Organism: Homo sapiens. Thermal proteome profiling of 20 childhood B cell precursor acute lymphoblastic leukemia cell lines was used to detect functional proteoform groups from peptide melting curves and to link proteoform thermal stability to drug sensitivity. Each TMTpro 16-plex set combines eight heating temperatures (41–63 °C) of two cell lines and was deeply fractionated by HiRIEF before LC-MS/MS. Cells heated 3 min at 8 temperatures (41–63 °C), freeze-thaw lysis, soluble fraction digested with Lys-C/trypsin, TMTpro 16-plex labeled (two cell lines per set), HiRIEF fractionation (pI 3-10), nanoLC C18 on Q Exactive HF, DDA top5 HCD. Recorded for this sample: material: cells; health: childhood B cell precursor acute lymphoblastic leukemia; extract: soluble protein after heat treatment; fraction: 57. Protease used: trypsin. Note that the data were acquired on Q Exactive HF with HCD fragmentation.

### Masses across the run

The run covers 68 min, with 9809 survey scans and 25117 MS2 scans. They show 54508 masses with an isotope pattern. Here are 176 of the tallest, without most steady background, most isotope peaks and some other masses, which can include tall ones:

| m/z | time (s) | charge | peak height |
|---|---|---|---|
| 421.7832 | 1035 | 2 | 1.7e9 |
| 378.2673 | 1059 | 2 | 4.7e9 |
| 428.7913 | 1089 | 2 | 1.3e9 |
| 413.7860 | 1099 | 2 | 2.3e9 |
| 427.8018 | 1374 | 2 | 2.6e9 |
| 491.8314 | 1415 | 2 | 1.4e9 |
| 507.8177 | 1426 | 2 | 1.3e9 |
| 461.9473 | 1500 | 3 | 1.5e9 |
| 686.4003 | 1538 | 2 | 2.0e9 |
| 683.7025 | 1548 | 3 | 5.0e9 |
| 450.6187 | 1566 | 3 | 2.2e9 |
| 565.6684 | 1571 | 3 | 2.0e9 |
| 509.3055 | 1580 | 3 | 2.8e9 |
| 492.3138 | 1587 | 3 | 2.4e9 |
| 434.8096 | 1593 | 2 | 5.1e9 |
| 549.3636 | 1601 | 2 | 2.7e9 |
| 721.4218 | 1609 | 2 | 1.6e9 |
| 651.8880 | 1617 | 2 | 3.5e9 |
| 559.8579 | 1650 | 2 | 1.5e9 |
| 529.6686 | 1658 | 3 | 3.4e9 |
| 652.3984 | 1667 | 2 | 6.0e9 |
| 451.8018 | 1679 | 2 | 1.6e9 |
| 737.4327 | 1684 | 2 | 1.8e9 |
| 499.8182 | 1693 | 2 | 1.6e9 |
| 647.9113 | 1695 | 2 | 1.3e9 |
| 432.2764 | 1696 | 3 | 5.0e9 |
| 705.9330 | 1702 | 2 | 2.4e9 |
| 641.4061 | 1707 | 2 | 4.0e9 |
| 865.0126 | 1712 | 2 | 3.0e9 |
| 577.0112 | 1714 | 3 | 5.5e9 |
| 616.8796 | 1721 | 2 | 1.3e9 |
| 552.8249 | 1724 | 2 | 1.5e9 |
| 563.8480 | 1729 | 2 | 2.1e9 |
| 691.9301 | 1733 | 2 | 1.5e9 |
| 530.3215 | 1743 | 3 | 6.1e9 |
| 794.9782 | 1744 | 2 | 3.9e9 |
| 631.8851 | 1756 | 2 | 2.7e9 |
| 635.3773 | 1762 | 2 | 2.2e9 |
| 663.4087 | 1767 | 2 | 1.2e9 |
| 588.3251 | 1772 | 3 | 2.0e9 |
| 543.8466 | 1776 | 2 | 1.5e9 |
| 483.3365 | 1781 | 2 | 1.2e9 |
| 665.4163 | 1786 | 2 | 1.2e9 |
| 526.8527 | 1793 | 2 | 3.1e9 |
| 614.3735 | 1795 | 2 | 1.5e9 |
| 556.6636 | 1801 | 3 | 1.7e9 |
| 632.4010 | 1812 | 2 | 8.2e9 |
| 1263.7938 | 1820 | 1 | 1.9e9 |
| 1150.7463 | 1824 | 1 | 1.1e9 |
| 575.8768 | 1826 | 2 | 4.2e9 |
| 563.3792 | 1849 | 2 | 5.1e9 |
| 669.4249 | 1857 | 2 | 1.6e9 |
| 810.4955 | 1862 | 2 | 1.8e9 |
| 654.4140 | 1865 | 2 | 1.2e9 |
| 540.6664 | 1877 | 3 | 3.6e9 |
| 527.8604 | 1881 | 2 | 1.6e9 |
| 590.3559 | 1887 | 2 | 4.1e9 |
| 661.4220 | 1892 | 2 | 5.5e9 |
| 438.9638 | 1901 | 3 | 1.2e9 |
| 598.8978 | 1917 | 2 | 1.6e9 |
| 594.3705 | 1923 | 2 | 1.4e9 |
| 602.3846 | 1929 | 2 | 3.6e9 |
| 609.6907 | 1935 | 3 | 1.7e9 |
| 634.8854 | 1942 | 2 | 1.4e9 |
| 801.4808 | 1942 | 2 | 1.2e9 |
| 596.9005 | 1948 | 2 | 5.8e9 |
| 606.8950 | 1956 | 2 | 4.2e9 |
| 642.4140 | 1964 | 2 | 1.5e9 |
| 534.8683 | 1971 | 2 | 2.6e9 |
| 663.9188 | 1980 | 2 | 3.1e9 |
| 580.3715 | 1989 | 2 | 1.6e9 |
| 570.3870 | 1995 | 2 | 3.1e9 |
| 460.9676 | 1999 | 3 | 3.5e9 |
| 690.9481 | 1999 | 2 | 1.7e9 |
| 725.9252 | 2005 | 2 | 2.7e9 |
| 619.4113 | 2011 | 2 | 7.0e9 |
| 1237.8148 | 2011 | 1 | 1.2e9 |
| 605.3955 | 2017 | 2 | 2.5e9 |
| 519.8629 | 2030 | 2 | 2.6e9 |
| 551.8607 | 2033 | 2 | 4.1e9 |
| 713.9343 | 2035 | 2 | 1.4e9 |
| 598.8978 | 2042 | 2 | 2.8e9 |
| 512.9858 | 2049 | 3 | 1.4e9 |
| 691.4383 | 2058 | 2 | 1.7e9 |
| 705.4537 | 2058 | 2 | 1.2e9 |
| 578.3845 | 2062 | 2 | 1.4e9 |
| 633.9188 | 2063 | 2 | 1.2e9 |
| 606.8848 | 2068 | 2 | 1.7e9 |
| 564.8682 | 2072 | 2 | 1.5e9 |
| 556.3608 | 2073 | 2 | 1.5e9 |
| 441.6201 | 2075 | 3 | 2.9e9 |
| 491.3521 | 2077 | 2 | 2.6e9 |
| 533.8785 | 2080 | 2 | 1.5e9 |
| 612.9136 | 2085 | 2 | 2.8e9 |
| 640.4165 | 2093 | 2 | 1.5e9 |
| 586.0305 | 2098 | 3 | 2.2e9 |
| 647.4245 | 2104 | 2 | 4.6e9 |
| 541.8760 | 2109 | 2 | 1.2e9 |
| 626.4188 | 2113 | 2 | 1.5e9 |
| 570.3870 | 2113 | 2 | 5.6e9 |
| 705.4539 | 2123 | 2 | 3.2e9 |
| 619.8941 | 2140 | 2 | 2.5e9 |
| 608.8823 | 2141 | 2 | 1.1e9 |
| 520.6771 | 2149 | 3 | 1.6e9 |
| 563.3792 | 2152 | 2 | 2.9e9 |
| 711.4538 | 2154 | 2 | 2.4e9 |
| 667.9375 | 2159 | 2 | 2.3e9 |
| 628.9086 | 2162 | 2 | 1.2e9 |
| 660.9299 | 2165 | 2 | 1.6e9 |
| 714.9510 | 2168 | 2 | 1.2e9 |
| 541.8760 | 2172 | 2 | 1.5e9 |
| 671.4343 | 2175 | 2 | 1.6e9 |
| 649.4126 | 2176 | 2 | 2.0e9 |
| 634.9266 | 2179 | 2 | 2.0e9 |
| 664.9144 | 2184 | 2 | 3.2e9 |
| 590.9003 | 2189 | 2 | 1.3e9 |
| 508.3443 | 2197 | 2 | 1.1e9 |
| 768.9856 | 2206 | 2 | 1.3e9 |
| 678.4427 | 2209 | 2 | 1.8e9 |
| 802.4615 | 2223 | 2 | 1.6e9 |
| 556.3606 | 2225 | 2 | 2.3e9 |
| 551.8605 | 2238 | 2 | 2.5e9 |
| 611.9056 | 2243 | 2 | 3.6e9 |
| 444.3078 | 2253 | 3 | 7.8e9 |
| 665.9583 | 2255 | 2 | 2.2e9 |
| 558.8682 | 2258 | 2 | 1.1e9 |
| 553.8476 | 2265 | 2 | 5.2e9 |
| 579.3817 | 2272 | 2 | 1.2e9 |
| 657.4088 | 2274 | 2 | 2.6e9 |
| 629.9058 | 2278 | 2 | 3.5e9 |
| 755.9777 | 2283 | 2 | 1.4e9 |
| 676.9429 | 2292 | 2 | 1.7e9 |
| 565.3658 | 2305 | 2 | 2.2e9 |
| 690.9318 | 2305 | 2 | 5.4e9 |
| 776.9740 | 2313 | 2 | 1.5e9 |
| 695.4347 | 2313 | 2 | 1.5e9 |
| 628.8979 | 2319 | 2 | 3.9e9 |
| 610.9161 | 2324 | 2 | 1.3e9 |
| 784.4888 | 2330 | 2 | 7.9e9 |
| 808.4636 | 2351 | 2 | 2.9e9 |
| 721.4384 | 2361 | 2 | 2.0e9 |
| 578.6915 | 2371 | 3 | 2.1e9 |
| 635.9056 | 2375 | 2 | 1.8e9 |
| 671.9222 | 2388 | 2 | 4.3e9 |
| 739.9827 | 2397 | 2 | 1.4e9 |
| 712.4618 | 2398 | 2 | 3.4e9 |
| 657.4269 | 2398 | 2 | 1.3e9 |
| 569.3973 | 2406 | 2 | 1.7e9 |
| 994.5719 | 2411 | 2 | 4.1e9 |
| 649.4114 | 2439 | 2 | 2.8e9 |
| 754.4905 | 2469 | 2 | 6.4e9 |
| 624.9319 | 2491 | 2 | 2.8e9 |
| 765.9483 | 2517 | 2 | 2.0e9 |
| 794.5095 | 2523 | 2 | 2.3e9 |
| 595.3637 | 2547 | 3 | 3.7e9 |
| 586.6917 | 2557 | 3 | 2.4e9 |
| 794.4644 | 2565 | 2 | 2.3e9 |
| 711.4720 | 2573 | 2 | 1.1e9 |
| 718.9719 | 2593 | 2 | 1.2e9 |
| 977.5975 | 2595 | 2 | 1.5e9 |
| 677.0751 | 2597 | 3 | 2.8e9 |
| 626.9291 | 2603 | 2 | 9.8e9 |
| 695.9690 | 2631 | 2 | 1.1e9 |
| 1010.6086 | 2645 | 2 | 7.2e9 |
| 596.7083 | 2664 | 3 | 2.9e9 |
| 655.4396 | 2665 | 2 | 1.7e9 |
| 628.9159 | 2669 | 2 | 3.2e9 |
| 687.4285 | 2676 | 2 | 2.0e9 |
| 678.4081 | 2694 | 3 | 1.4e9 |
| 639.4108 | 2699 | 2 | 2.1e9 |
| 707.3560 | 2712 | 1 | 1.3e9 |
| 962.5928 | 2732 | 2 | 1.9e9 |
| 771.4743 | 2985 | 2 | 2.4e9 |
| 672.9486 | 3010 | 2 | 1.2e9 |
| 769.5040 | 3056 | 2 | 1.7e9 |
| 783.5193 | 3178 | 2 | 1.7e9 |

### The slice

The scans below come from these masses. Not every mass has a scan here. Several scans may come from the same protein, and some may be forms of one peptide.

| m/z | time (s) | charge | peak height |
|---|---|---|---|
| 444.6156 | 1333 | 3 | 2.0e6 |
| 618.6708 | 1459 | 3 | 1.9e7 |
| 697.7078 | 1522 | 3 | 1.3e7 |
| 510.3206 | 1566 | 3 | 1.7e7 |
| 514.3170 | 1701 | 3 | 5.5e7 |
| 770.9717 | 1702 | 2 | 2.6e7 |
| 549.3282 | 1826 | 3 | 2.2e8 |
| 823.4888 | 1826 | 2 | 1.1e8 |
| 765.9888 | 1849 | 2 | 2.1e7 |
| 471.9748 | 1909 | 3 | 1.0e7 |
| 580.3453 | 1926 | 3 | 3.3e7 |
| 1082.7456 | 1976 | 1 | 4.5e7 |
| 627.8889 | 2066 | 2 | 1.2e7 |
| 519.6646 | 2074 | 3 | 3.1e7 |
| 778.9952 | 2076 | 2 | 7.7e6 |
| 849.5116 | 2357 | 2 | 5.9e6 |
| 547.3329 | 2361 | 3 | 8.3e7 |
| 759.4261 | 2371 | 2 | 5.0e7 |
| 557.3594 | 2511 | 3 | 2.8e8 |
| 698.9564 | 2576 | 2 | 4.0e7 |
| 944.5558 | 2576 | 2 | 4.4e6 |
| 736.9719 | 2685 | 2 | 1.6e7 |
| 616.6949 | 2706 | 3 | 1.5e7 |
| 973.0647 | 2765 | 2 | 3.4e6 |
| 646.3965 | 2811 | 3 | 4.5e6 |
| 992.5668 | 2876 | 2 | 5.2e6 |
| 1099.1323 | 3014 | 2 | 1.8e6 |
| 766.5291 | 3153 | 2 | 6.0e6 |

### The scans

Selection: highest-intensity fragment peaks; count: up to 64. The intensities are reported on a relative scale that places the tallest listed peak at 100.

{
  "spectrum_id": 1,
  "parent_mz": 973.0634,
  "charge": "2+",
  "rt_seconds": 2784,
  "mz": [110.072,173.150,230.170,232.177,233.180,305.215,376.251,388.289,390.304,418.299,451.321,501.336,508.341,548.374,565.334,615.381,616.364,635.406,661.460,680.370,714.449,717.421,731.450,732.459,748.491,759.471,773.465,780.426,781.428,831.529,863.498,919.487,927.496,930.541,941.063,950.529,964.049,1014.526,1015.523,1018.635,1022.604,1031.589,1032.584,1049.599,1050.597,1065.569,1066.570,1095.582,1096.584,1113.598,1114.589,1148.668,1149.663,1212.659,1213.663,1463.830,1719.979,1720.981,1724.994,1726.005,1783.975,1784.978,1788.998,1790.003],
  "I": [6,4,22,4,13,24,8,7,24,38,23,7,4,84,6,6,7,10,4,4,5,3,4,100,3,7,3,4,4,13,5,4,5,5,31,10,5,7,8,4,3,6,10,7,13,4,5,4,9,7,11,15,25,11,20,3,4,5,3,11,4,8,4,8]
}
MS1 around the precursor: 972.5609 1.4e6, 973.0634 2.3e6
Best hit: not identified
A peptide near this m/z would explain some peaks: [TMTpro]-IM[Oxidation]NTFSVVPSPK[TMTpro] [z=2] - y1 = 451.321, y2 = 548.374, b2 = 565.334, y3 = 635.406, y4 = 732.459, b4 = 780.426, y5 = 831.529, b5 = 927.496, b6 = 1014.526, b7 = 1113.598, b8 = 1212.659

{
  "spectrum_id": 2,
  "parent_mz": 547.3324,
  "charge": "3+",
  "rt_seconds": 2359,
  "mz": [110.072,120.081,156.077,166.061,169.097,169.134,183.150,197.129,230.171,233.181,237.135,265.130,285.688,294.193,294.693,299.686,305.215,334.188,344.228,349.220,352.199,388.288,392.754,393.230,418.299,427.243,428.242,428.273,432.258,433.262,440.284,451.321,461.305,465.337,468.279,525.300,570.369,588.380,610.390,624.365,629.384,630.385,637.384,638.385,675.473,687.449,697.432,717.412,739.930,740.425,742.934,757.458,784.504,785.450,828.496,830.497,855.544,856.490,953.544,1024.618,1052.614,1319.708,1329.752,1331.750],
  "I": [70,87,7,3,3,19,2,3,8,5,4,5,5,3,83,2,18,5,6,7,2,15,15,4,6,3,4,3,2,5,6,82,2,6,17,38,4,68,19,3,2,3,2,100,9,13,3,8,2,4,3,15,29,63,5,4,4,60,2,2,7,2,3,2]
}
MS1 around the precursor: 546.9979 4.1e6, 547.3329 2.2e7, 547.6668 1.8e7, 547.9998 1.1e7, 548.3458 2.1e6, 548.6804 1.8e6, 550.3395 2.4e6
Best hit: [TMTpro]-YGLFAPVHK[TMTpro] (0.99)
Source protein: CAP-Gly domain-containing linker protein 1 (CLIP1, P30622)
Labelled peaks: imm H = 110.072, imm F = 120.081, int AP = 169.097, int PV-CO = 169.134, int PV = 197.129, int VH = 237.135, y2++ = 294.693, tag ion = 305.215, int PVH = 334.188, y3++ = 344.228, y4++ = 392.754, y5++ = 428.273, a1 = 440.284, y1 = 451.321, b1 = 468.279, b2 = 525.300, y2-H2O = 570.369, y2 = 588.380, a3 = 610.390, b3 = 638.385, y3 = 687.449, a4 = 757.458, y4 = 784.504, b4 = 785.450, a5 = 828.496, y5 = 855.544, b5 = 856.490, b6 = 953.544, a7 = 1024.618, b7 = 1052.614

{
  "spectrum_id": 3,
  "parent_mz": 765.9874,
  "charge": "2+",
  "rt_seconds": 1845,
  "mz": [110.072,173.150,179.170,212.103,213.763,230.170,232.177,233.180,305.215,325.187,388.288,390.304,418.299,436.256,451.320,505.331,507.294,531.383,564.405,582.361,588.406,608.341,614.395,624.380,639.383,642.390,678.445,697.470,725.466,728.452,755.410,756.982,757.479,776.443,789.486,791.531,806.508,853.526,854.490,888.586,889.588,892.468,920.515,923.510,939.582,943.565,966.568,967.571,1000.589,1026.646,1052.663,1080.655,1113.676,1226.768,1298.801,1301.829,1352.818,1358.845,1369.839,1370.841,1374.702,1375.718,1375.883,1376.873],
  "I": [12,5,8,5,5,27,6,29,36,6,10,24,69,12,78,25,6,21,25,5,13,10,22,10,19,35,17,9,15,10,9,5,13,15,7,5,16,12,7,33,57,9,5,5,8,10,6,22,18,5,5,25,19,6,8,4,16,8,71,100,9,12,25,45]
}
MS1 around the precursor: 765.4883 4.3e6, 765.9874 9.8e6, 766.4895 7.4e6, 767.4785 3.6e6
Best hit: [TMTpro]-LLGHQNLK[TMTpro] (0.99)
Source protein: Hyaluronan mediated motility receptor (HMMR, O75330)
Labelled peaks: imm H = 110.072, tag ion = 305.215, a1 = 390.304, b1 = 418.299, y1 = 451.320, b2 = 531.383, y2 = 564.405, b3 = 588.406, y3 = 678.445, a4 = 697.470, b4 = 725.466, p-H2O++ = 756.982, p-NH3++ = 757.479, y4-NH3 = 789.486, y4 = 806.508, b5 = 853.526, y5 = 943.565, b6 = 967.571, y6 = 1000.589, a7 = 1052.663, b7 = 1080.655, y7 = 1113.676

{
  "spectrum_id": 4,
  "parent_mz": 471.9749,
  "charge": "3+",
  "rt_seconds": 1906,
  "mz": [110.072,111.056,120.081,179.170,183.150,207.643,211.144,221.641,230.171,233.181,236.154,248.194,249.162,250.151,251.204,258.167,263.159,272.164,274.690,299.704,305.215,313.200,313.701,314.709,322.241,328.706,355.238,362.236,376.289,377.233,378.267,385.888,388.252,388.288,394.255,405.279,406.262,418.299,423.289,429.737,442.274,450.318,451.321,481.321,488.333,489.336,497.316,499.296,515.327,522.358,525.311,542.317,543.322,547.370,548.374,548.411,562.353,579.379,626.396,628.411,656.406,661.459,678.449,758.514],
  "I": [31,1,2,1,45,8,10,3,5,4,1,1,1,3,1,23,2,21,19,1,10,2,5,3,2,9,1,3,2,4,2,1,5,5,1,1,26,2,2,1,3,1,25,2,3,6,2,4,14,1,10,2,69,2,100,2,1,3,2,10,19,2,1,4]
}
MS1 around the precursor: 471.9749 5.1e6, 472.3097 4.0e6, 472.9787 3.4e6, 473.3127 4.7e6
Best hit: [TMTpro]-THIPIPK[TMTpro] (0.98)
Source protein: WASH complex subunit 5 (WASHC5, Q12768)
Labelled peaks: imm H = 110.072, int IP-CO = 183.150, int IP = 211.144, b2-H2O++ = 263.159, b2++ = 272.164, y2++ = 274.690, tag ion = 305.215, b3++ = 328.706, b4++ = 377.233, a1 = 378.267, b1 = 406.262, y1 = 451.321, a2 = 515.327, b2-H2O = 525.311, b2 = 543.322, y2 = 548.374, a3 = 628.411, b3 = 656.406, y3 = 661.459, y4 = 758.514

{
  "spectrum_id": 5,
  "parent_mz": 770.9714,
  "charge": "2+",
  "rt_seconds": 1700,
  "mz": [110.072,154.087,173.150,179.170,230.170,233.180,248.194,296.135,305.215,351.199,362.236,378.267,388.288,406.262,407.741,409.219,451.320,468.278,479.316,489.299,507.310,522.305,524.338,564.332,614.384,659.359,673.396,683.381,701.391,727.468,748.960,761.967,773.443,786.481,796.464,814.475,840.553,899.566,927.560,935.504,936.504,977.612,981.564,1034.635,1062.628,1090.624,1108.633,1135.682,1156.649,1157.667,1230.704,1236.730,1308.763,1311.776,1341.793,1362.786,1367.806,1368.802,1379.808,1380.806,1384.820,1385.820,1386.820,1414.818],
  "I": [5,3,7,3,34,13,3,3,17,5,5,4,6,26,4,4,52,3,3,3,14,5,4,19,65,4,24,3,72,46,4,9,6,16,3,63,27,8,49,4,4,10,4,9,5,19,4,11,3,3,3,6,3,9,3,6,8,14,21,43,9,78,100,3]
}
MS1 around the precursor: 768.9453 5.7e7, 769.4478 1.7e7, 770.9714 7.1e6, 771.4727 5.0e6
Best hit: [TMTpro]-TTGHLIYK[TMTpro] (0.99)
Source protein: Elongation factor 1-alpha 1 (EEF1A1, P68104) (or a close relative)
Labelled peaks: imm H = 110.072, int TGH = 296.135, tag ion = 305.215, b4++ = 351.199, a1 = 378.267, b1 = 406.262, b5++ = 407.741, int TGHL = 409.219, y1 = 451.320, a2 = 479.316, b2 = 507.310, b3 = 564.332, y2 = 614.384, a4 = 673.396, b4-H2O = 683.381, b4 = 701.391, y3 = 727.468, p-H2O++ = 761.967, a5 = 786.481, b5-H2O = 796.464, b5 = 814.475, y4 = 840.553, a6 = 899.566, b6 = 927.560, y5 = 977.612, y6 = 1034.635, a7 = 1062.628, b7 = 1090.624, y7 = 1135.682

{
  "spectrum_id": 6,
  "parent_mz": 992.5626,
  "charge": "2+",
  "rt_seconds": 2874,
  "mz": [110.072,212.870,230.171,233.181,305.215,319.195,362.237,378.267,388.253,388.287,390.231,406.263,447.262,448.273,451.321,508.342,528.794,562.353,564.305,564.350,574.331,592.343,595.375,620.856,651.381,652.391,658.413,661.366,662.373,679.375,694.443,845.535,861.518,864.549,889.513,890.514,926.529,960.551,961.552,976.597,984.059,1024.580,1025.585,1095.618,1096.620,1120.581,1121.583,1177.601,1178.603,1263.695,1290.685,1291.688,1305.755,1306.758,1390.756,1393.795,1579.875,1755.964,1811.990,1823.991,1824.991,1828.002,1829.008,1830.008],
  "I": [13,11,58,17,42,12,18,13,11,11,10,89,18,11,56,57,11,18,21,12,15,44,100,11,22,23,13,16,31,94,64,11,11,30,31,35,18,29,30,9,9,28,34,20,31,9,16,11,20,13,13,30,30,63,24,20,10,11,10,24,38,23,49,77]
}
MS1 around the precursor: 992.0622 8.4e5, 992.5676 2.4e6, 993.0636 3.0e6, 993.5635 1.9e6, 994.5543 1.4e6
Best hit: [TMTpro]-TWSPLAC[Carbamidomethyl]GIVSGK[TMTpro] (0.99)
Source protein: Voltage-gated potassium channel subunit beta-2 (KCNAB2, Q13303)
Labelled peaks: tag ion = 305.215, a1 = 378.267, b1 = 406.263, y1 = 451.321, y2 = 508.342, a2 = 564.350, b2-H2O = 574.331, b2 = 592.343, y3 = 595.375, a3 = 651.381, b3-H2O = 661.366, b3 = 679.375, y4 = 694.443, a5 = 861.518, y6 = 864.549, b5 = 889.513, b5 isotope = 890.514, b6 = 960.551, b6 isotope = 961.552, p-NH3++ = 984.059, y7 = 1024.580, y7 isotope = 1025.585, y8 = 1095.618, b7 = 1120.581, b8 = 1177.601, b9 = 1290.685, y10 = 1305.755

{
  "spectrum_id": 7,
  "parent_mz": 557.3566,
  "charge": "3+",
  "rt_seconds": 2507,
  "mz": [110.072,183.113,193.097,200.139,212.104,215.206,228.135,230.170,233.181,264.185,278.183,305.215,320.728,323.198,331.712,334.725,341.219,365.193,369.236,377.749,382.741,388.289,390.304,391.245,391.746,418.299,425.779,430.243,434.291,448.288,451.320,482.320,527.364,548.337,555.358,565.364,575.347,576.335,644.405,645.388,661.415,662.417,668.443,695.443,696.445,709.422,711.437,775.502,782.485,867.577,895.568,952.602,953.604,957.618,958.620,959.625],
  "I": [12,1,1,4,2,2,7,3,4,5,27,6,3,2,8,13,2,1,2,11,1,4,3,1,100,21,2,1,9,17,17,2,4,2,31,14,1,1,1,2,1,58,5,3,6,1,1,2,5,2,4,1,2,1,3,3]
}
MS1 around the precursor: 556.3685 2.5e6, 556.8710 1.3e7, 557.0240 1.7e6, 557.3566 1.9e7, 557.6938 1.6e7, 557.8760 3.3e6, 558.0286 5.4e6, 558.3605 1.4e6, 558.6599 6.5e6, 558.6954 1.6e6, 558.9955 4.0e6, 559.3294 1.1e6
Best hit: [TMTpro]-LHINLIPNK[TMTpro] (0.90)
Source protein: Heat shock protein HSP 90-alpha (HSP90AA1, P07900) (or a close relative)
Labelled peaks: imm H = 110.072, int IN-CO = 200.139, int PN = 212.104, int IN = 228.135, b2++ = 278.183, tag ion = 305.215, y3-NH3++ = 323.198, y3++ = 331.712, b3++ = 334.725, int INL = 341.219, int HIN = 365.193, b4-H2O++ = 382.741, a1 = 390.304, b4++ = 391.746, b1 = 418.299, y1-NH3 = 434.291, b5++ = 448.288, y1 = 451.320, a2 = 527.364, y2-NH3 = 548.337, b2 = 555.358, y2 = 565.364, y3-H2O = 644.405, y3-NH3 = 645.388, y3 = 662.417, b3 = 668.443, y4 = 775.502, b4 = 782.485, a5 = 867.577, b5 = 895.568

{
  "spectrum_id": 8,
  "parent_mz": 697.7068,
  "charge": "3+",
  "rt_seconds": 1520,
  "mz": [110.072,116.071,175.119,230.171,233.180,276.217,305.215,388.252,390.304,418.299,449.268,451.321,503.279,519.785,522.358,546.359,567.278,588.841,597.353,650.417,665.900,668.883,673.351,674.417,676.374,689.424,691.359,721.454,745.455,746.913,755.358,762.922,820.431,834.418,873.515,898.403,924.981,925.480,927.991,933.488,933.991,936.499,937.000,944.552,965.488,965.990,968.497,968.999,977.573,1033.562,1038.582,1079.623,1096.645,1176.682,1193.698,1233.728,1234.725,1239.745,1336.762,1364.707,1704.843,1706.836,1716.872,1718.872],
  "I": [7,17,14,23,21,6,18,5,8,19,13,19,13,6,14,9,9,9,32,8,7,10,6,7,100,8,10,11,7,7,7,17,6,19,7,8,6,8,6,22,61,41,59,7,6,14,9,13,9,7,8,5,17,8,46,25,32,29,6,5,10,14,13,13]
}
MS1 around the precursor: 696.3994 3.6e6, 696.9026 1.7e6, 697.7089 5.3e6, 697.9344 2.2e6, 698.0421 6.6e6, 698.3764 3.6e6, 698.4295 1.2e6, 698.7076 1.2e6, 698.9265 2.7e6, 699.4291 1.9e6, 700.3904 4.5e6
Best hit: [TMTpro]-M[Oxidation]DSTE[Methyl]PPYSQK[TMTpro]R[Methyl] (0.40)
Source protein: Elongation factor 1-alpha 1 (EEF1A1, P68104) (or a close relative), if the peptide is right
Labelled peaks: tag ion = 305.215, b2-CH4SO = 503.279, b2 = 567.278, y7-NH3++ = 588.841, y7++ = 597.353, y8++ = 668.883, p-CH4SO+++ = 676.374, b4-CH4SO = 691.359, b4 = 755.358, y10++ = 762.922, y11++ = 820.431, b5-CH4SO = 834.418, y6-NH3 = 1079.623, y6 = 1096.645, y7-NH3 = 1176.682, y7 = 1193.698, y8 = 1336.762

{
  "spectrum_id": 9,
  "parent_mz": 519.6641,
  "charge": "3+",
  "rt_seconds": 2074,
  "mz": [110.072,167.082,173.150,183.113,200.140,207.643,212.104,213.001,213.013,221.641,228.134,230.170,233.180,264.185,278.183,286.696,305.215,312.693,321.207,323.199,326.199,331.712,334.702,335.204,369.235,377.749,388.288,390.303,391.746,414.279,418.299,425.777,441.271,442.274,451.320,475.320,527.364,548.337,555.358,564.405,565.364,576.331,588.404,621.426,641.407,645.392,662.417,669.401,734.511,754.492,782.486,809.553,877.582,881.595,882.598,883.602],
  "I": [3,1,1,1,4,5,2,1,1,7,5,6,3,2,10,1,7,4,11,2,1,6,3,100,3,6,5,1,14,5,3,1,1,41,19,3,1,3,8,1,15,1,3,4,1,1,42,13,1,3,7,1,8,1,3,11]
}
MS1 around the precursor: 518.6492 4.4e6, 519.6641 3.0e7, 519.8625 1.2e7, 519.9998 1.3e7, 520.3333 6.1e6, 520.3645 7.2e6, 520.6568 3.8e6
Against scan 7, the neutral mass is about 113.08 Da lighter. Recurring here: scan 7's y1, y2, y3 and y3++. Moved by the same mass, divided by the ion's charge: scan 7's b2 to 442.274 (b1 here), b2++ to 221.641 (b1++ here), b3 to 555.358 (b2 here), b3++ to 278.183 (b2++ here), b4 to 669.401 (b3 here).
Best hit: [TMTpro]-HINLIPNK[TMTpro] (0.99)
Source protein: Heat shock protein HSP 90-alpha (HSP90AA1, P07900) (or a close relative)
Labelled peaks: imm H = 110.072, int IN-CO = 200.140, int PN = 212.104, b1++ = 221.641, int IN = 228.134, b2++ = 278.183, tag ion = 305.215, y3-NH3++ = 323.199, b3-H2O++ = 326.199, y3++ = 331.712, b3++ = 335.204, b4++ = 391.746, a1 = 414.279, b1 = 442.274, y1 = 451.320, a2 = 527.364, y2-NH3 = 548.337, b2 = 555.358, y2 = 565.364, a3 = 641.407, y3-NH3 = 645.392, y3 = 662.417, b3 = 669.401, a4 = 754.492, b4 = 782.486

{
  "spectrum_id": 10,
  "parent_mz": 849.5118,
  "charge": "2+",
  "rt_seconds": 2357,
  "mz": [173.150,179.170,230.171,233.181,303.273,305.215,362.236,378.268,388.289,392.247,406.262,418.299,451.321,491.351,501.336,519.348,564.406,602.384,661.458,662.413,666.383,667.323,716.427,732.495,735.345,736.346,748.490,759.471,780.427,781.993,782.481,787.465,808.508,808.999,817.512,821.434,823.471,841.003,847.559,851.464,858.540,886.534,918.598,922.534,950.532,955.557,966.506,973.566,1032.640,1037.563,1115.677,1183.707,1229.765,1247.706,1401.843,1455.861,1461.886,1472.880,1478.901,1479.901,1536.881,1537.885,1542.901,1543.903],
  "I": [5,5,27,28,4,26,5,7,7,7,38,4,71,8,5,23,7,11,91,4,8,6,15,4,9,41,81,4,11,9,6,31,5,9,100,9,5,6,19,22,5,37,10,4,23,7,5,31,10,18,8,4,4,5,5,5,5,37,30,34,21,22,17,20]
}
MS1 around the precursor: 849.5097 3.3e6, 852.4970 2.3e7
Best hit: [TMTpro]-TLM[Oxidation]NAVSPLK[TMTpro] (0.99)
Source protein: WASH complex subunit 5 (WASHC5, Q12768)
Labelled peaks: tag ion = 305.215, a1 = 378.268, b1 = 406.262, y1 = 451.321, a2 = 491.351, b2-H2O = 501.336, b2 = 519.348, y2 = 564.406, b3-CH4SO = 602.384, y3 = 661.458, b3 = 666.383, b4-CH4SO = 716.427, y4 = 748.490, b4 = 780.427, b5-CH4SO = 787.465, p-CH4SO++ = 817.512, a5 = 823.471, p-NH3++ = 841.003, y5 = 847.559, b5 = 851.464, b6-CH4SO = 886.534, y6 = 918.598, a6 = 922.534, b6 = 950.532, b7-CH4SO = 973.566, y7 = 1032.640, b7 = 1037.563, y8-CH4SO = 1115.677, b9-CH4SO = 1183.707, b9 = 1247.706

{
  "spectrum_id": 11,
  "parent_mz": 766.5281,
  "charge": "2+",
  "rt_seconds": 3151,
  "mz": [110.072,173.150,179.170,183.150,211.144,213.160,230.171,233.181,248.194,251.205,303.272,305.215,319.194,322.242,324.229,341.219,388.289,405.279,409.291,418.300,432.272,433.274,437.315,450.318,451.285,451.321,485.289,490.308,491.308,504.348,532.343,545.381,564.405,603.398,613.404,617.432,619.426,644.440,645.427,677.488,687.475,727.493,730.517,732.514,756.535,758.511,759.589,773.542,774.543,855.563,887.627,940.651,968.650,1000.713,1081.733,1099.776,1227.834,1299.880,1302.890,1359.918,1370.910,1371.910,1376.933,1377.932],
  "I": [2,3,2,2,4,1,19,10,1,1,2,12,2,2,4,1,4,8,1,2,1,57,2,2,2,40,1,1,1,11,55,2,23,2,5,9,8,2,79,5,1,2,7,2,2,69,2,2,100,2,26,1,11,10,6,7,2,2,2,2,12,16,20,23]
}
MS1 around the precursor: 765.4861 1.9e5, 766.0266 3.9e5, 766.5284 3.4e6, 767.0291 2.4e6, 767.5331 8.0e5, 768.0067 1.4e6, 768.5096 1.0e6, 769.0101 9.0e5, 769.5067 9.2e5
Best hit: [TMTpro]-QVILPLLK[TMTpro] (0.99)
Source protein: Trifunctional purine biosynthetic protein adenosine-3 (GART, P22102)
Labelled peaks: int LP-CO = 183.150, int LP = 211.144, int VI = 213.160, tag ion = 305.215, int ILP = 324.229, a1 = 405.279, b1 = 433.274, int ILPL = 437.315, y1 = 451.321, a2 = 504.348, b2 = 532.343, y2 = 564.405, a3 = 617.432, b3 = 645.427, y3 = 677.488, a4 = 730.517, y4-H2O = 756.535, b4 = 758.511, y4 = 774.543, b5 = 855.563, y5 = 887.627, a6 = 940.651, b6 = 968.650, y6 = 1000.713, b7 = 1081.733, y7 = 1099.776

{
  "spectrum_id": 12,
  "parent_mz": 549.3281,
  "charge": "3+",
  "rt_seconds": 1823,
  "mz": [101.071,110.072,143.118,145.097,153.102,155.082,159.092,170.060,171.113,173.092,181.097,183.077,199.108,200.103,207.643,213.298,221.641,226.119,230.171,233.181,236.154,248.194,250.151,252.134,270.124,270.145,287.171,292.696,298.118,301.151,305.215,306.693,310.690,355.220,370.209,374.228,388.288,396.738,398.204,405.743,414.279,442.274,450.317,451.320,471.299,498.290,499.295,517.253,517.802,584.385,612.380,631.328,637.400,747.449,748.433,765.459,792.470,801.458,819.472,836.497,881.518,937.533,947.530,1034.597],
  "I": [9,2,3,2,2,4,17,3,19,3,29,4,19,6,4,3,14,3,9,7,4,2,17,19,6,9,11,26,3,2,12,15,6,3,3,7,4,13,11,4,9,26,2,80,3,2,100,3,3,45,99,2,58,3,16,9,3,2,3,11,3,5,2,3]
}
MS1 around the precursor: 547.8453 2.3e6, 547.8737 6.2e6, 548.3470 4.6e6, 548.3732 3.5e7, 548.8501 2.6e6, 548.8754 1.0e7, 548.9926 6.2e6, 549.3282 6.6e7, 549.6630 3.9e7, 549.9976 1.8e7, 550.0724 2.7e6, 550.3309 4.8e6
Best hit: [TMTpro]-HGIPTAQWK[TMTpro] (0.99)
Source protein: Trifunctional purine biosynthetic protein adenosine-3 (GART, P22102)
Labelled peaks: imm Q = 101.071, imm H = 110.072, int GI-CO = 143.118, int TA-CO = 145.097, int TA-H2O = 155.082, imm W = 159.092, int GI = 171.113, int TA = 173.092, int PT-H2O = 181.097, int PT = 199.108, int AQ = 200.103, b1++ = 221.641, b2++ = 250.151, int PTA-H2O = 252.134, int PTA = 270.145, int TAQ = 301.151, tag ion = 305.215, b3++ = 306.693, y2-NH3++ = 310.690, b4++ = 355.220, b5-H2O++ = 396.738, int PTAQ = 398.204, b5++ = 405.743, a1 = 414.279, b1 = 442.274, y1 = 451.320, a2 = 471.299, b2 = 499.295, y6++ = 517.802, a3 = 584.385, b3 = 612.380, y2 = 637.400, y3-H2O = 747.449, y3-NH3 = 748.433, y3 = 765.459, b5-H2O = 792.470, y4-NH3 = 819.472, y4 = 836.497, b6 = 881.518, y6 = 1034.597

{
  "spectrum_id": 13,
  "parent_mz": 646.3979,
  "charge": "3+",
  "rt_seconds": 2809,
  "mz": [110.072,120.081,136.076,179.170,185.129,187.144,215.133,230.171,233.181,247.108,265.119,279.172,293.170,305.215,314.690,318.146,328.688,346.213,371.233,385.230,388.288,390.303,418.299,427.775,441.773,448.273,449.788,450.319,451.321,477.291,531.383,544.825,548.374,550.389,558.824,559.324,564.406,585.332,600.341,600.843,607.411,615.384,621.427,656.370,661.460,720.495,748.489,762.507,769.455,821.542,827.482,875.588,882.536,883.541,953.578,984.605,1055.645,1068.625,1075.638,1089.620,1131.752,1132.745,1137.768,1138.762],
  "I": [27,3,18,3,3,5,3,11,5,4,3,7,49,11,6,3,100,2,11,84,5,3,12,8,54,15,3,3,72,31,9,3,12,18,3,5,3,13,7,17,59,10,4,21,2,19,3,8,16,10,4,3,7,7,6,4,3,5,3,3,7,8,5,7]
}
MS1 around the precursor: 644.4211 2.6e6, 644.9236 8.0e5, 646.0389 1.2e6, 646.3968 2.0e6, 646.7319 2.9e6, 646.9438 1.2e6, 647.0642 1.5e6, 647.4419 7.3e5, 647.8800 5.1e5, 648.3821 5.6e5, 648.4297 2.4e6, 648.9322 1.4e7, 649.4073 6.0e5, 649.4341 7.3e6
Best hit: [TMTpro]-E[Methyl]HALLAYTLGVK[TMTpro] (0.90)
Source protein: Elongation factor 1-alpha 1 (EEF1A1, P68104) (or a close relative)
Labelled peaks: imm H = 110.072, imm Y = 136.076, int AL = 185.129, int YT-H2O = 247.108, int YT = 265.119, b2++ = 293.170, tag ion = 305.215, b3++ = 328.688, b4++ = 385.230, b5++ = 441.773, b1 = 448.273, y1 = 451.321, b6++ = 477.291, y2 = 550.389, b7++ = 558.824, b2 = 585.332, b8-H2O++ = 600.341, y3 = 607.411, b3 = 656.370, y4 = 720.495, b4 = 769.455, y5 = 821.542, b5 = 882.536, b5 isotope = 883.541, b6 = 953.578, y6 = 984.605, y7 = 1055.645

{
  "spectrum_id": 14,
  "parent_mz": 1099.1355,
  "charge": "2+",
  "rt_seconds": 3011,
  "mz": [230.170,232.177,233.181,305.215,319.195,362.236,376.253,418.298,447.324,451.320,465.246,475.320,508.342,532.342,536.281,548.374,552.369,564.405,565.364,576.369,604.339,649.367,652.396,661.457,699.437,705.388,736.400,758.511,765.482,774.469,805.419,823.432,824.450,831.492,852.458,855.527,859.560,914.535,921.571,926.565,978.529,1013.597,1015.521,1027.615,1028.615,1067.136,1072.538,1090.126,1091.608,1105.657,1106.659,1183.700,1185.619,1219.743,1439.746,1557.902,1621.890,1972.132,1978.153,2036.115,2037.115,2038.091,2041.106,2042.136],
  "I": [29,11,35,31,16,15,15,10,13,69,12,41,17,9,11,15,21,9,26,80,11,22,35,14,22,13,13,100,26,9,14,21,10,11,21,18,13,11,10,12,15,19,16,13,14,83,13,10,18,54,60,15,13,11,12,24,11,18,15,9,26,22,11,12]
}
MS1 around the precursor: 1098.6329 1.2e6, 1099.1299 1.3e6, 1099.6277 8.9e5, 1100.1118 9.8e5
Best hit: [TMTpro]-C[Carbamidomethyl]ALSSPSLAFTPPIK[TMTpro] (0.99)
Source protein: Nucleoporin NUP35 (NUP35, Q8NFH5)
Labelled peaks: tag ion = 305.215, y1 = 451.320, b1 = 465.246, b2 = 536.281, y2 = 564.405, b3 = 649.367, y3 = 661.457, b4 = 736.400, y4 = 758.511, b5-H2O = 805.419, b5 = 823.432, y13++ = 831.492, y5 = 859.560, p-H2O++ = 1090.126, b11 = 1439.746
Likely also present: [TMTpro]-GLTPTGM[Oxidation]LPSGVLSGGK[TMTpro] [z=2] - b2 = 475.320, y2 = 508.342, y3 = 565.364, b3 = 576.369, y4 = 652.396, y5 = 765.482, b5 = 774.469, y7 = 921.571, b7 = 978.529, b8 = 1091.608, y9 = 1105.657

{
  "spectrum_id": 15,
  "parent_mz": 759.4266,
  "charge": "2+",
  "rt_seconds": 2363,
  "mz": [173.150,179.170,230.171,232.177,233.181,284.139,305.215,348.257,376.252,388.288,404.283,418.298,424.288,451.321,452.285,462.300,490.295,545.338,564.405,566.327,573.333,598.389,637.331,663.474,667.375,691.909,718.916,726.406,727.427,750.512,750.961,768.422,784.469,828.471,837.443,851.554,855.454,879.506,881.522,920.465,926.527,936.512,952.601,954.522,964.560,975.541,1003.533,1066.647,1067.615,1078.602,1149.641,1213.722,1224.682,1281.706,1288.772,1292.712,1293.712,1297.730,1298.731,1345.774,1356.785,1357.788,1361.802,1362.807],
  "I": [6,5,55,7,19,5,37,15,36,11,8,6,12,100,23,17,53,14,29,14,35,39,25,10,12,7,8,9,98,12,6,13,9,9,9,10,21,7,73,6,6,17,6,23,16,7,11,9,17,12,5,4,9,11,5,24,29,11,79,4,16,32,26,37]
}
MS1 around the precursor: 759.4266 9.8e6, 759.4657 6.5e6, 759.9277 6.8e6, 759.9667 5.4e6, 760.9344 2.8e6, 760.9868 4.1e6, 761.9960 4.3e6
Best hit: [TMTpro]-ANM[Oxidation]PWFK[TMTpro] (0.99)
Source protein: Elongation factor 1-alpha 1 (EEF1A1, P68104) (or a close relative)
Labelled peaks: tag ion = 305.215, a1 = 348.257, b1 = 376.252, y1 = 451.321, a2 = 462.300, b2 = 490.295, b3-CH4SO = 573.333, y2 = 598.389, b3 = 637.331, p-CH4SO++ = 727.427, y3 = 784.469, y4 = 881.522, b5 = 920.465, y5-CH4SO = 964.560, b6-CH4SO = 1003.533, y6-CH4SO = 1078.602

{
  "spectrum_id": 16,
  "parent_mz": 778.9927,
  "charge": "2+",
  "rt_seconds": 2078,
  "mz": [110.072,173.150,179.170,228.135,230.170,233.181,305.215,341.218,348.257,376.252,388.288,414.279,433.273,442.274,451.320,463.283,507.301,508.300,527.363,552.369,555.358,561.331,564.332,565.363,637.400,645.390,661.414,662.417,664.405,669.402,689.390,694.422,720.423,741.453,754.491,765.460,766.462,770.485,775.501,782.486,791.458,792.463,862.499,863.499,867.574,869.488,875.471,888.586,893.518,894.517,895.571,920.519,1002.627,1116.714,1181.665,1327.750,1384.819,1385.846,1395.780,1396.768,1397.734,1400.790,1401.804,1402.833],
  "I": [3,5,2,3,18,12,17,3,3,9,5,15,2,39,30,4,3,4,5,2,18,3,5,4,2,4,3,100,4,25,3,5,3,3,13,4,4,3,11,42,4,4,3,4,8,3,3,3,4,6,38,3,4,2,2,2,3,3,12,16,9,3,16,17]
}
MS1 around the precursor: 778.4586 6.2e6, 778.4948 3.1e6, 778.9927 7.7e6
Same neutral mass as scan 9, in a different charge state and at about the same time. Shared peaks include that scan's b1, b2, b3, b4, y1, y2 and y3.
Best hit: [TMTpro]-HINLIPNK[TMTpro] (0.99)
Source protein: Heat shock protein HSP 90-alpha (HSP90AA1, P07900) (or a close relative)
Labelled peaks: imm H = 110.072, int IN = 228.135, tag ion = 305.215, int INL = 341.218, a1 = 414.279, b1 = 442.274, y1 = 451.320, a2 = 527.363, b2 = 555.358, y2 = 565.363, y3-NH3 = 645.390, y3 = 662.417, b3 = 669.402, a4 = 754.491, b4-NH3 = 765.460, p-NH3++ = 770.485, y4 = 775.501, b4 = 782.486, a5 = 867.574, y5 = 888.586, b5 = 895.571, y6 = 1002.627

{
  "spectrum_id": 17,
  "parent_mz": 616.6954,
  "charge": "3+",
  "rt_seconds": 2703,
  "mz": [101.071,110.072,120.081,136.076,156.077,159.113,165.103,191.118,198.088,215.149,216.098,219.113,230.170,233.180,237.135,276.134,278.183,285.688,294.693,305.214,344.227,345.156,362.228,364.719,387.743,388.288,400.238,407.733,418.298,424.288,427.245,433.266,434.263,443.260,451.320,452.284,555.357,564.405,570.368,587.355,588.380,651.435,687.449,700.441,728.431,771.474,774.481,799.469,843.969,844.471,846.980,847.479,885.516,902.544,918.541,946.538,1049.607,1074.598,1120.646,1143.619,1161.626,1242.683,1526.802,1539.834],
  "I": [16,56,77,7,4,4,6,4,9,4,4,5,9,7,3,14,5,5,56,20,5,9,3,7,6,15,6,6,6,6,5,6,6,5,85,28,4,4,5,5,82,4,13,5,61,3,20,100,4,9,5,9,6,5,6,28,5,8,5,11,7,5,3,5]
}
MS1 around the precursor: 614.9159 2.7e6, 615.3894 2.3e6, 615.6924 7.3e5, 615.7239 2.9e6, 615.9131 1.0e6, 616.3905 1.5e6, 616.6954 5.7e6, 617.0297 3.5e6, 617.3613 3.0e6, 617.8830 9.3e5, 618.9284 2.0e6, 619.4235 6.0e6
Best hit: [TMTpro]-FYLAFQSVHK[TMTpro] (0.99)
Source protein: WASH complex subunit 5 (WASHC5, Q12768)
Labelled peaks: imm Q = 101.071, imm H = 110.072, imm F = 120.081, imm Y = 136.076, int AF-CO = 191.118, int QS-H2O = 198.088, int QS = 216.098, int AF = 219.113, int VH = 237.135, int FQ = 276.134, y2++ = 294.693, tag ion = 305.214, y3++ = 344.227, y4++ = 387.743, a1 = 424.288, y5-NH3++ = 443.260, y1 = 451.320, b1 = 452.284, y2-H2O = 570.368, a2 = 587.355, y2 = 588.380, y3 = 687.449, a3 = 700.441, b3 = 728.431, a4 = 771.474, y4 = 774.481, b4 = 799.469, y5-NH3 = 885.516, y5 = 902.544, a5 = 918.541, b5 = 946.538, y6 = 1049.607, b6 = 1074.598, y7 = 1120.646, b7-H2O = 1143.619, b7 = 1161.626, b8-H2O = 1242.683

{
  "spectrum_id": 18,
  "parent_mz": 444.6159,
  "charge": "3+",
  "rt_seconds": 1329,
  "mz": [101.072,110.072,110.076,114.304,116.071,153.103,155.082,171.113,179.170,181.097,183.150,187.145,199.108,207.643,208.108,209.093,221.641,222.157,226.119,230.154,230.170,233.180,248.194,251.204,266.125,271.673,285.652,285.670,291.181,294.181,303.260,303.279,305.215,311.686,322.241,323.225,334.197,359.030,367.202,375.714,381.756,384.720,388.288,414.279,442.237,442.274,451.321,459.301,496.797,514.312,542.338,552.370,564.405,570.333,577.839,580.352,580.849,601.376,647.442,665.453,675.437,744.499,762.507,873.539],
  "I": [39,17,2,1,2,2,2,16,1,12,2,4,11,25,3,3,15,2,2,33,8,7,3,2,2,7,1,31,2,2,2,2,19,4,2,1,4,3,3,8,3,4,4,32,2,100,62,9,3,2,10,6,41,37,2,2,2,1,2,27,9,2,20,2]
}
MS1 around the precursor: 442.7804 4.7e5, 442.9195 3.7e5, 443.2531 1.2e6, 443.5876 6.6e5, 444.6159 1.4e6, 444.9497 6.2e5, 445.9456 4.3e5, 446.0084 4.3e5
Best hit: [TMTpro]-HAGPITK[TMTpro] (0.95)
Source protein: 26S proteasome regulatory subunit 10B (PSMC6, P62333) (or a close relative)
Labelled peaks: imm H = 110.072, int GP = 155.082, b1++ = 221.641, int AGP = 226.119, b3++ = 285.670, tag ion = 305.215, b4++ = 334.197, y4++ = 381.756, a1 = 414.279, b1 = 442.274, y1 = 451.321, a3 = 542.338, y2 = 552.370, b3 = 570.333, y3-H2O = 647.442, y3 = 665.453, y4-H2O = 744.499, y4 = 762.507, y6-NH3 = 873.539

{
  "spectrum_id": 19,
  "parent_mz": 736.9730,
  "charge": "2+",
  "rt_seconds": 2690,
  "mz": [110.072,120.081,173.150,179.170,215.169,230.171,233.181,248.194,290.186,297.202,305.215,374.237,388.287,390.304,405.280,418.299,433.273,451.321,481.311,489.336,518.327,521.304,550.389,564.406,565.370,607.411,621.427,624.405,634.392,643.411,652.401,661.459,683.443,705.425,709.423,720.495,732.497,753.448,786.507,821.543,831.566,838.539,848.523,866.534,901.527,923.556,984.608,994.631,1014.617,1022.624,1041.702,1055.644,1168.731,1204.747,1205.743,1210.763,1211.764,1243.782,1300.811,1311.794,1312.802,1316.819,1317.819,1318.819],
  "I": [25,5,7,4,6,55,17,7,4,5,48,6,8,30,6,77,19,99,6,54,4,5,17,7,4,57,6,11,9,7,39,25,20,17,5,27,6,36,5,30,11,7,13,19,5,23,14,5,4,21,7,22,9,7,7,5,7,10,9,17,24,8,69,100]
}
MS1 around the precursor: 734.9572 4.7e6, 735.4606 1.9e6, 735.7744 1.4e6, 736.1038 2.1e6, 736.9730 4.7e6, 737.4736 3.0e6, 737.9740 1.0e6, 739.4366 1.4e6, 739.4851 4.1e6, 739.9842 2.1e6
Relative to scan 13, the neutral mass is about 464.24 Da lighter. The peaks in common include scan 13's y1, y2, y3, y4, y5, y6 and y7. Moved by the same mass: scan 13's b5 to 418.299 (b1 here), b6 to 489.336 (b2 here).
Best hit: [TMTpro]-LAYTLGVK[TMTpro] (0.99)
Source protein: Elongation factor 1-alpha 1 (EEF1A1, P68104) (or a close relative)
Labelled peaks: tag ion = 305.215, a1 = 390.304, b1 = 418.299, y1 = 451.321, b2 = 489.336, y2 = 550.389, y3 = 607.411, a3 = 624.405, b3-H2O = 634.392, b3 = 652.401, y4 = 720.495, b4 = 753.448, y5 = 821.543, a5 = 838.539, b5-H2O = 848.523, b5 = 866.534, b6 = 923.556, y6 = 984.608, a7 = 994.631, b7 = 1022.624, y7 = 1055.644

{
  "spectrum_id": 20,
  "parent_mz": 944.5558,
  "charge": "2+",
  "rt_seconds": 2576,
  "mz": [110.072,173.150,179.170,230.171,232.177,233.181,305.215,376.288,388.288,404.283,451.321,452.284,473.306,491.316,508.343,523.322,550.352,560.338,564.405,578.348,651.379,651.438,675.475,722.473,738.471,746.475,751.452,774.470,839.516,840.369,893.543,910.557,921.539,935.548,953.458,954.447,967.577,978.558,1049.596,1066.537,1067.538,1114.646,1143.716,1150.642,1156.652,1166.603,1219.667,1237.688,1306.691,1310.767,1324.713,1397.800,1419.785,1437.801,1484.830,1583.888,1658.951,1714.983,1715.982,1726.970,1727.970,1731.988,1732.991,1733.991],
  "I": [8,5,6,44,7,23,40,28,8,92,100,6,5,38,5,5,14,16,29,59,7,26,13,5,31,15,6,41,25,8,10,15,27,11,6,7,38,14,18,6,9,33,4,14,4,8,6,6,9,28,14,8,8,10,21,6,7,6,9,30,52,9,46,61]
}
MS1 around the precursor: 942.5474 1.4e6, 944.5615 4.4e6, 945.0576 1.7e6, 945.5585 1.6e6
Best hit: [TMTpro]-VSSPVFGATSSIK[TMTpro] (0.99)
Source protein: DNA endonuclease RBBP8 (RBBP8, Q99708)
Labelled peaks: tag ion = 305.215, a1 = 376.288, b1 = 404.283, y1 = 451.321, b2-H2O = 473.306, b2 = 491.316, a3 = 550.352, b3-H2O = 560.338, y2 = 564.405, b3 = 578.348, y3 = 651.438, y4 = 738.471, a5 = 746.475, b5 = 774.470, y5 = 839.516, a6 = 893.543, y6 = 910.557, b6 = 921.539, p-H2O++ = 935.548, y7 = 967.577, b7 = 978.558, b8 = 1049.596, y8 = 1114.646, b9 = 1150.642, b10-H2O = 1219.667, b10 = 1237.688, b11-H2O = 1306.691, y10 = 1310.767, b11 = 1324.713, y11 = 1397.800, b12-H2O = 1419.785, b12 = 1437.801, y12 = 1484.830

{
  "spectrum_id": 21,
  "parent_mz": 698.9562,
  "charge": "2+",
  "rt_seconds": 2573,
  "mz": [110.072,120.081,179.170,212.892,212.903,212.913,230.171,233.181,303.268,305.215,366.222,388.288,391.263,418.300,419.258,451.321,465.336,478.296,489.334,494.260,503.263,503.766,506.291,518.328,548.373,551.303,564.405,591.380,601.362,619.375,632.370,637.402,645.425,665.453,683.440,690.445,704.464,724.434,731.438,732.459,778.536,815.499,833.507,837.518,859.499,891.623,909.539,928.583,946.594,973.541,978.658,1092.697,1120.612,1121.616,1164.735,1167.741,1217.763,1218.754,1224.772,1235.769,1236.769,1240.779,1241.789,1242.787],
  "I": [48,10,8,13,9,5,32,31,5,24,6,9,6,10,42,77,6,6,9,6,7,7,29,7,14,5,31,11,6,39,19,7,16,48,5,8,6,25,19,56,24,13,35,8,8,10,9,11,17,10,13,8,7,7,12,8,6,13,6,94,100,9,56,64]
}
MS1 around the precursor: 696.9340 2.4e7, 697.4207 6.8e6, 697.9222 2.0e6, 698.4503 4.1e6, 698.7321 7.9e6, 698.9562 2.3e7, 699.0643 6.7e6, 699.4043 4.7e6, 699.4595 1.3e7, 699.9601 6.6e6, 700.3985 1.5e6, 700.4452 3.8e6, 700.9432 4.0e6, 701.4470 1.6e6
Best hit: [TMTpro]-NSLLTIK[TMTpro] (0.90); [TMTpro]-NSLLTLK[TMTpro] (0.05)
Source protein: Titin (TTN, Q8WZ42) (or a close relative)
Labelled peaks, taking the likeliest candidate: tag ion = 305.215, a1 = 391.263, b1 = 419.258, y1 = 451.321, a2 = 478.296, b2 = 506.291, y2 = 564.405, a3 = 591.380, b3-H2O = 601.362, b3 = 619.375, y3 = 665.453, p-NH3++ = 690.445, a4 = 704.464, b4 = 732.459, y4 = 778.536, b5-H2O = 815.499, b5 = 833.507, y5 = 891.623, b6-H2O = 928.583, b6 = 946.594, y6 = 978.658

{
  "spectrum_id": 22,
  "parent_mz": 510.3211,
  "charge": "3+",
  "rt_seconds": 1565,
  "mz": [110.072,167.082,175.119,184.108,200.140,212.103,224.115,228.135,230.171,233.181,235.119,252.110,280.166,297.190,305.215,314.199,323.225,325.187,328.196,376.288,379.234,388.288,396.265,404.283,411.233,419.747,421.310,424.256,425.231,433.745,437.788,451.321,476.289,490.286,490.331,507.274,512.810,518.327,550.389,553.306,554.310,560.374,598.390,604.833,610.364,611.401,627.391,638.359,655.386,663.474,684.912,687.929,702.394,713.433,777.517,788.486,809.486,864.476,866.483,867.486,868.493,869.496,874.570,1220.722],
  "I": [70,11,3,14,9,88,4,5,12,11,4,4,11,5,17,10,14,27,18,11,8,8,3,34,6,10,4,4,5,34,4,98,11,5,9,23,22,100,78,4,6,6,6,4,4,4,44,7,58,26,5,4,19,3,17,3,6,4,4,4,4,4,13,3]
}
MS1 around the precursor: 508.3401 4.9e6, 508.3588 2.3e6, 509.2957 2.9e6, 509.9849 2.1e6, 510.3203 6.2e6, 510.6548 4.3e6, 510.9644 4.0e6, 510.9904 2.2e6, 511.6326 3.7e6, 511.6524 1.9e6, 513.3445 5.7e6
Best hit: [TMTpro]-VNHPNIVK[TMTpro] (0.99)
Source protein: Mitogen-activated protein kinase kinase kinase 7 (MAP3K7, O43318)
Labelled peaks: imm H = 110.072, int PN-CO = 184.108, int NI-CO = 200.140, int PN = 212.103, int NH-CO = 224.115, int NI = 228.135, int HP = 235.119, int NH = 252.110, tag ion = 305.215, int PNI = 325.187, b3++ = 328.196, a1 = 376.288, b1 = 404.283, int PNIV = 424.256, b5-NH3++ = 425.231, b5++ = 433.745, y5++ = 437.788, y1 = 451.321, b6++ = 490.286, a2 = 490.331, b2 = 518.327, y2 = 550.389, a3 = 627.391, b3-NH3 = 638.359, b3 = 655.386, y3 = 663.474, y4 = 777.517, b5 = 866.483, b5 isotope = 867.486, b5 2nd isotope = 868.493, y5 = 874.570

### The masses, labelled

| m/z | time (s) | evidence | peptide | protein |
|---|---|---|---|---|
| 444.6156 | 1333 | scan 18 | [TMTpro]-HAGPITK[TMTpro] | PSMC6 (or a close relative) |
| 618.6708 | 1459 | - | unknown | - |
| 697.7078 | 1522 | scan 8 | [TMTpro]-M[Oxidation]DSTE[Methyl]PPYSQK[TMTpro]R[Methyl] (only a guess) | EEF1A1 (or a close relative), if the peptide is right |
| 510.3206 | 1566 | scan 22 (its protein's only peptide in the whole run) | [TMTpro]-VNHPNIVK[TMTpro] | MAP3K7 (rests on one peptide) |
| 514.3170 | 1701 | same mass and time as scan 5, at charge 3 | [TMTpro]-TTGHLIYK[TMTpro] | EEF1A1 (or a close relative) |
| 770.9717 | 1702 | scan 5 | [TMTpro]-TTGHLIYK[TMTpro] | EEF1A1 (or a close relative) |
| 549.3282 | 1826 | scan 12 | [TMTpro]-HGIPTAQWK[TMTpro] | GART |
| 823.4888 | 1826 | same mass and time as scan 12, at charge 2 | [TMTpro]-HGIPTAQWK[TMTpro] | GART |
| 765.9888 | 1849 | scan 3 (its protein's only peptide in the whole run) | [TMTpro]-LLGHQNLK[TMTpro] | HMMR (rests on one peptide) |
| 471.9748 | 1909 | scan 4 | [TMTpro]-THIPIPK[TMTpro] | WASHC5 |
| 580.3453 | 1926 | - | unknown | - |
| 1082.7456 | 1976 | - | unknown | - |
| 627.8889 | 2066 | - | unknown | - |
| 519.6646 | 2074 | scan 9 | [TMTpro]-HINLIPNK[TMTpro] | HSP90AA1 (or a close relative) |
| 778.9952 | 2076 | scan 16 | [TMTpro]-HINLIPNK[TMTpro] | HSP90AA1 (or a close relative) |
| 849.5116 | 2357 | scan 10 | [TMTpro]-TLM[Oxidation]NAVSPLK[TMTpro] | WASHC5 |
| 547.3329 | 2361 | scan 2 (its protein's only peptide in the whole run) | [TMTpro]-YGLFAPVHK[TMTpro] | CLIP1 (rests on one peptide) |
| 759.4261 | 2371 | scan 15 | [TMTpro]-ANM[Oxidation]PWFK[TMTpro] | EEF1A1 (or a close relative) |
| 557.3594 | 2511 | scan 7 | [TMTpro]-LHINLIPNK[TMTpro] | HSP90AA1 (or a close relative) |
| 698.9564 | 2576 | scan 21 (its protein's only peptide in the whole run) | [TMTpro]-NSLLTIK[TMTpro] | TTN (or a close relative) (rests on one peptide) |
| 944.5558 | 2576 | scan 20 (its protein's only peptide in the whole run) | [TMTpro]-VSSPVFGATSSIK[TMTpro] | RBBP8 (rests on one peptide) |
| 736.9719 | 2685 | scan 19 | [TMTpro]-LAYTLGVK[TMTpro] | EEF1A1 (or a close relative) |
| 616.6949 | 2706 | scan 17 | [TMTpro]-FYLAFQSVHK[TMTpro] | WASHC5 |
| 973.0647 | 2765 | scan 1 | unknown | - |
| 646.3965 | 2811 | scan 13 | [TMTpro]-E[Methyl]HALLAYTLGVK[TMTpro] | EEF1A1 (or a close relative) |
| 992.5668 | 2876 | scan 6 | [TMTpro]-TWSPLAC[Carbamidomethyl]GIVSGK[TMTpro] | KCNAB2 |
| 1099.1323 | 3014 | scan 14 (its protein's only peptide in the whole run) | [TMTpro]-C[Carbamidomethyl]ALSSPSLAFTPPIK[TMTpro] | NUP35 (rests on one peptide) |
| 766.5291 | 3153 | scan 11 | [TMTpro]-QVILPLLK[TMTpro] | GART |

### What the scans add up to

- Scans 4, 10 and 17: 3 peptides of WASH complex subunit 5 (WASHC5, Q12768). These scans cover residues 95-104, 804-810 and 911-920 of its 1159 residues.
- Scans 5, 13, 15 and 19: 4 peptides of Elongation factor 1-alpha 1 (EEF1A1, P68104). These scans cover residues 23-30, 135-146 and 206-212 of its 462 residues. Each could also come from a close relative. Scan 8 may belong here too.
- Scans 7, 9 and 16: 2 peptides of Heat shock protein HSP 90-alpha (HSP90AA1, P07900). These scans cover residues 76-84 of its 732 residues. Each could also come from a close relative.
- Scans 11 and 12: 2 peptides of Trifunctional purine biosynthetic protein adenosine-3 (GART, P22102). These scans cover residues 117-125 and 299-306 of its 1010 residues.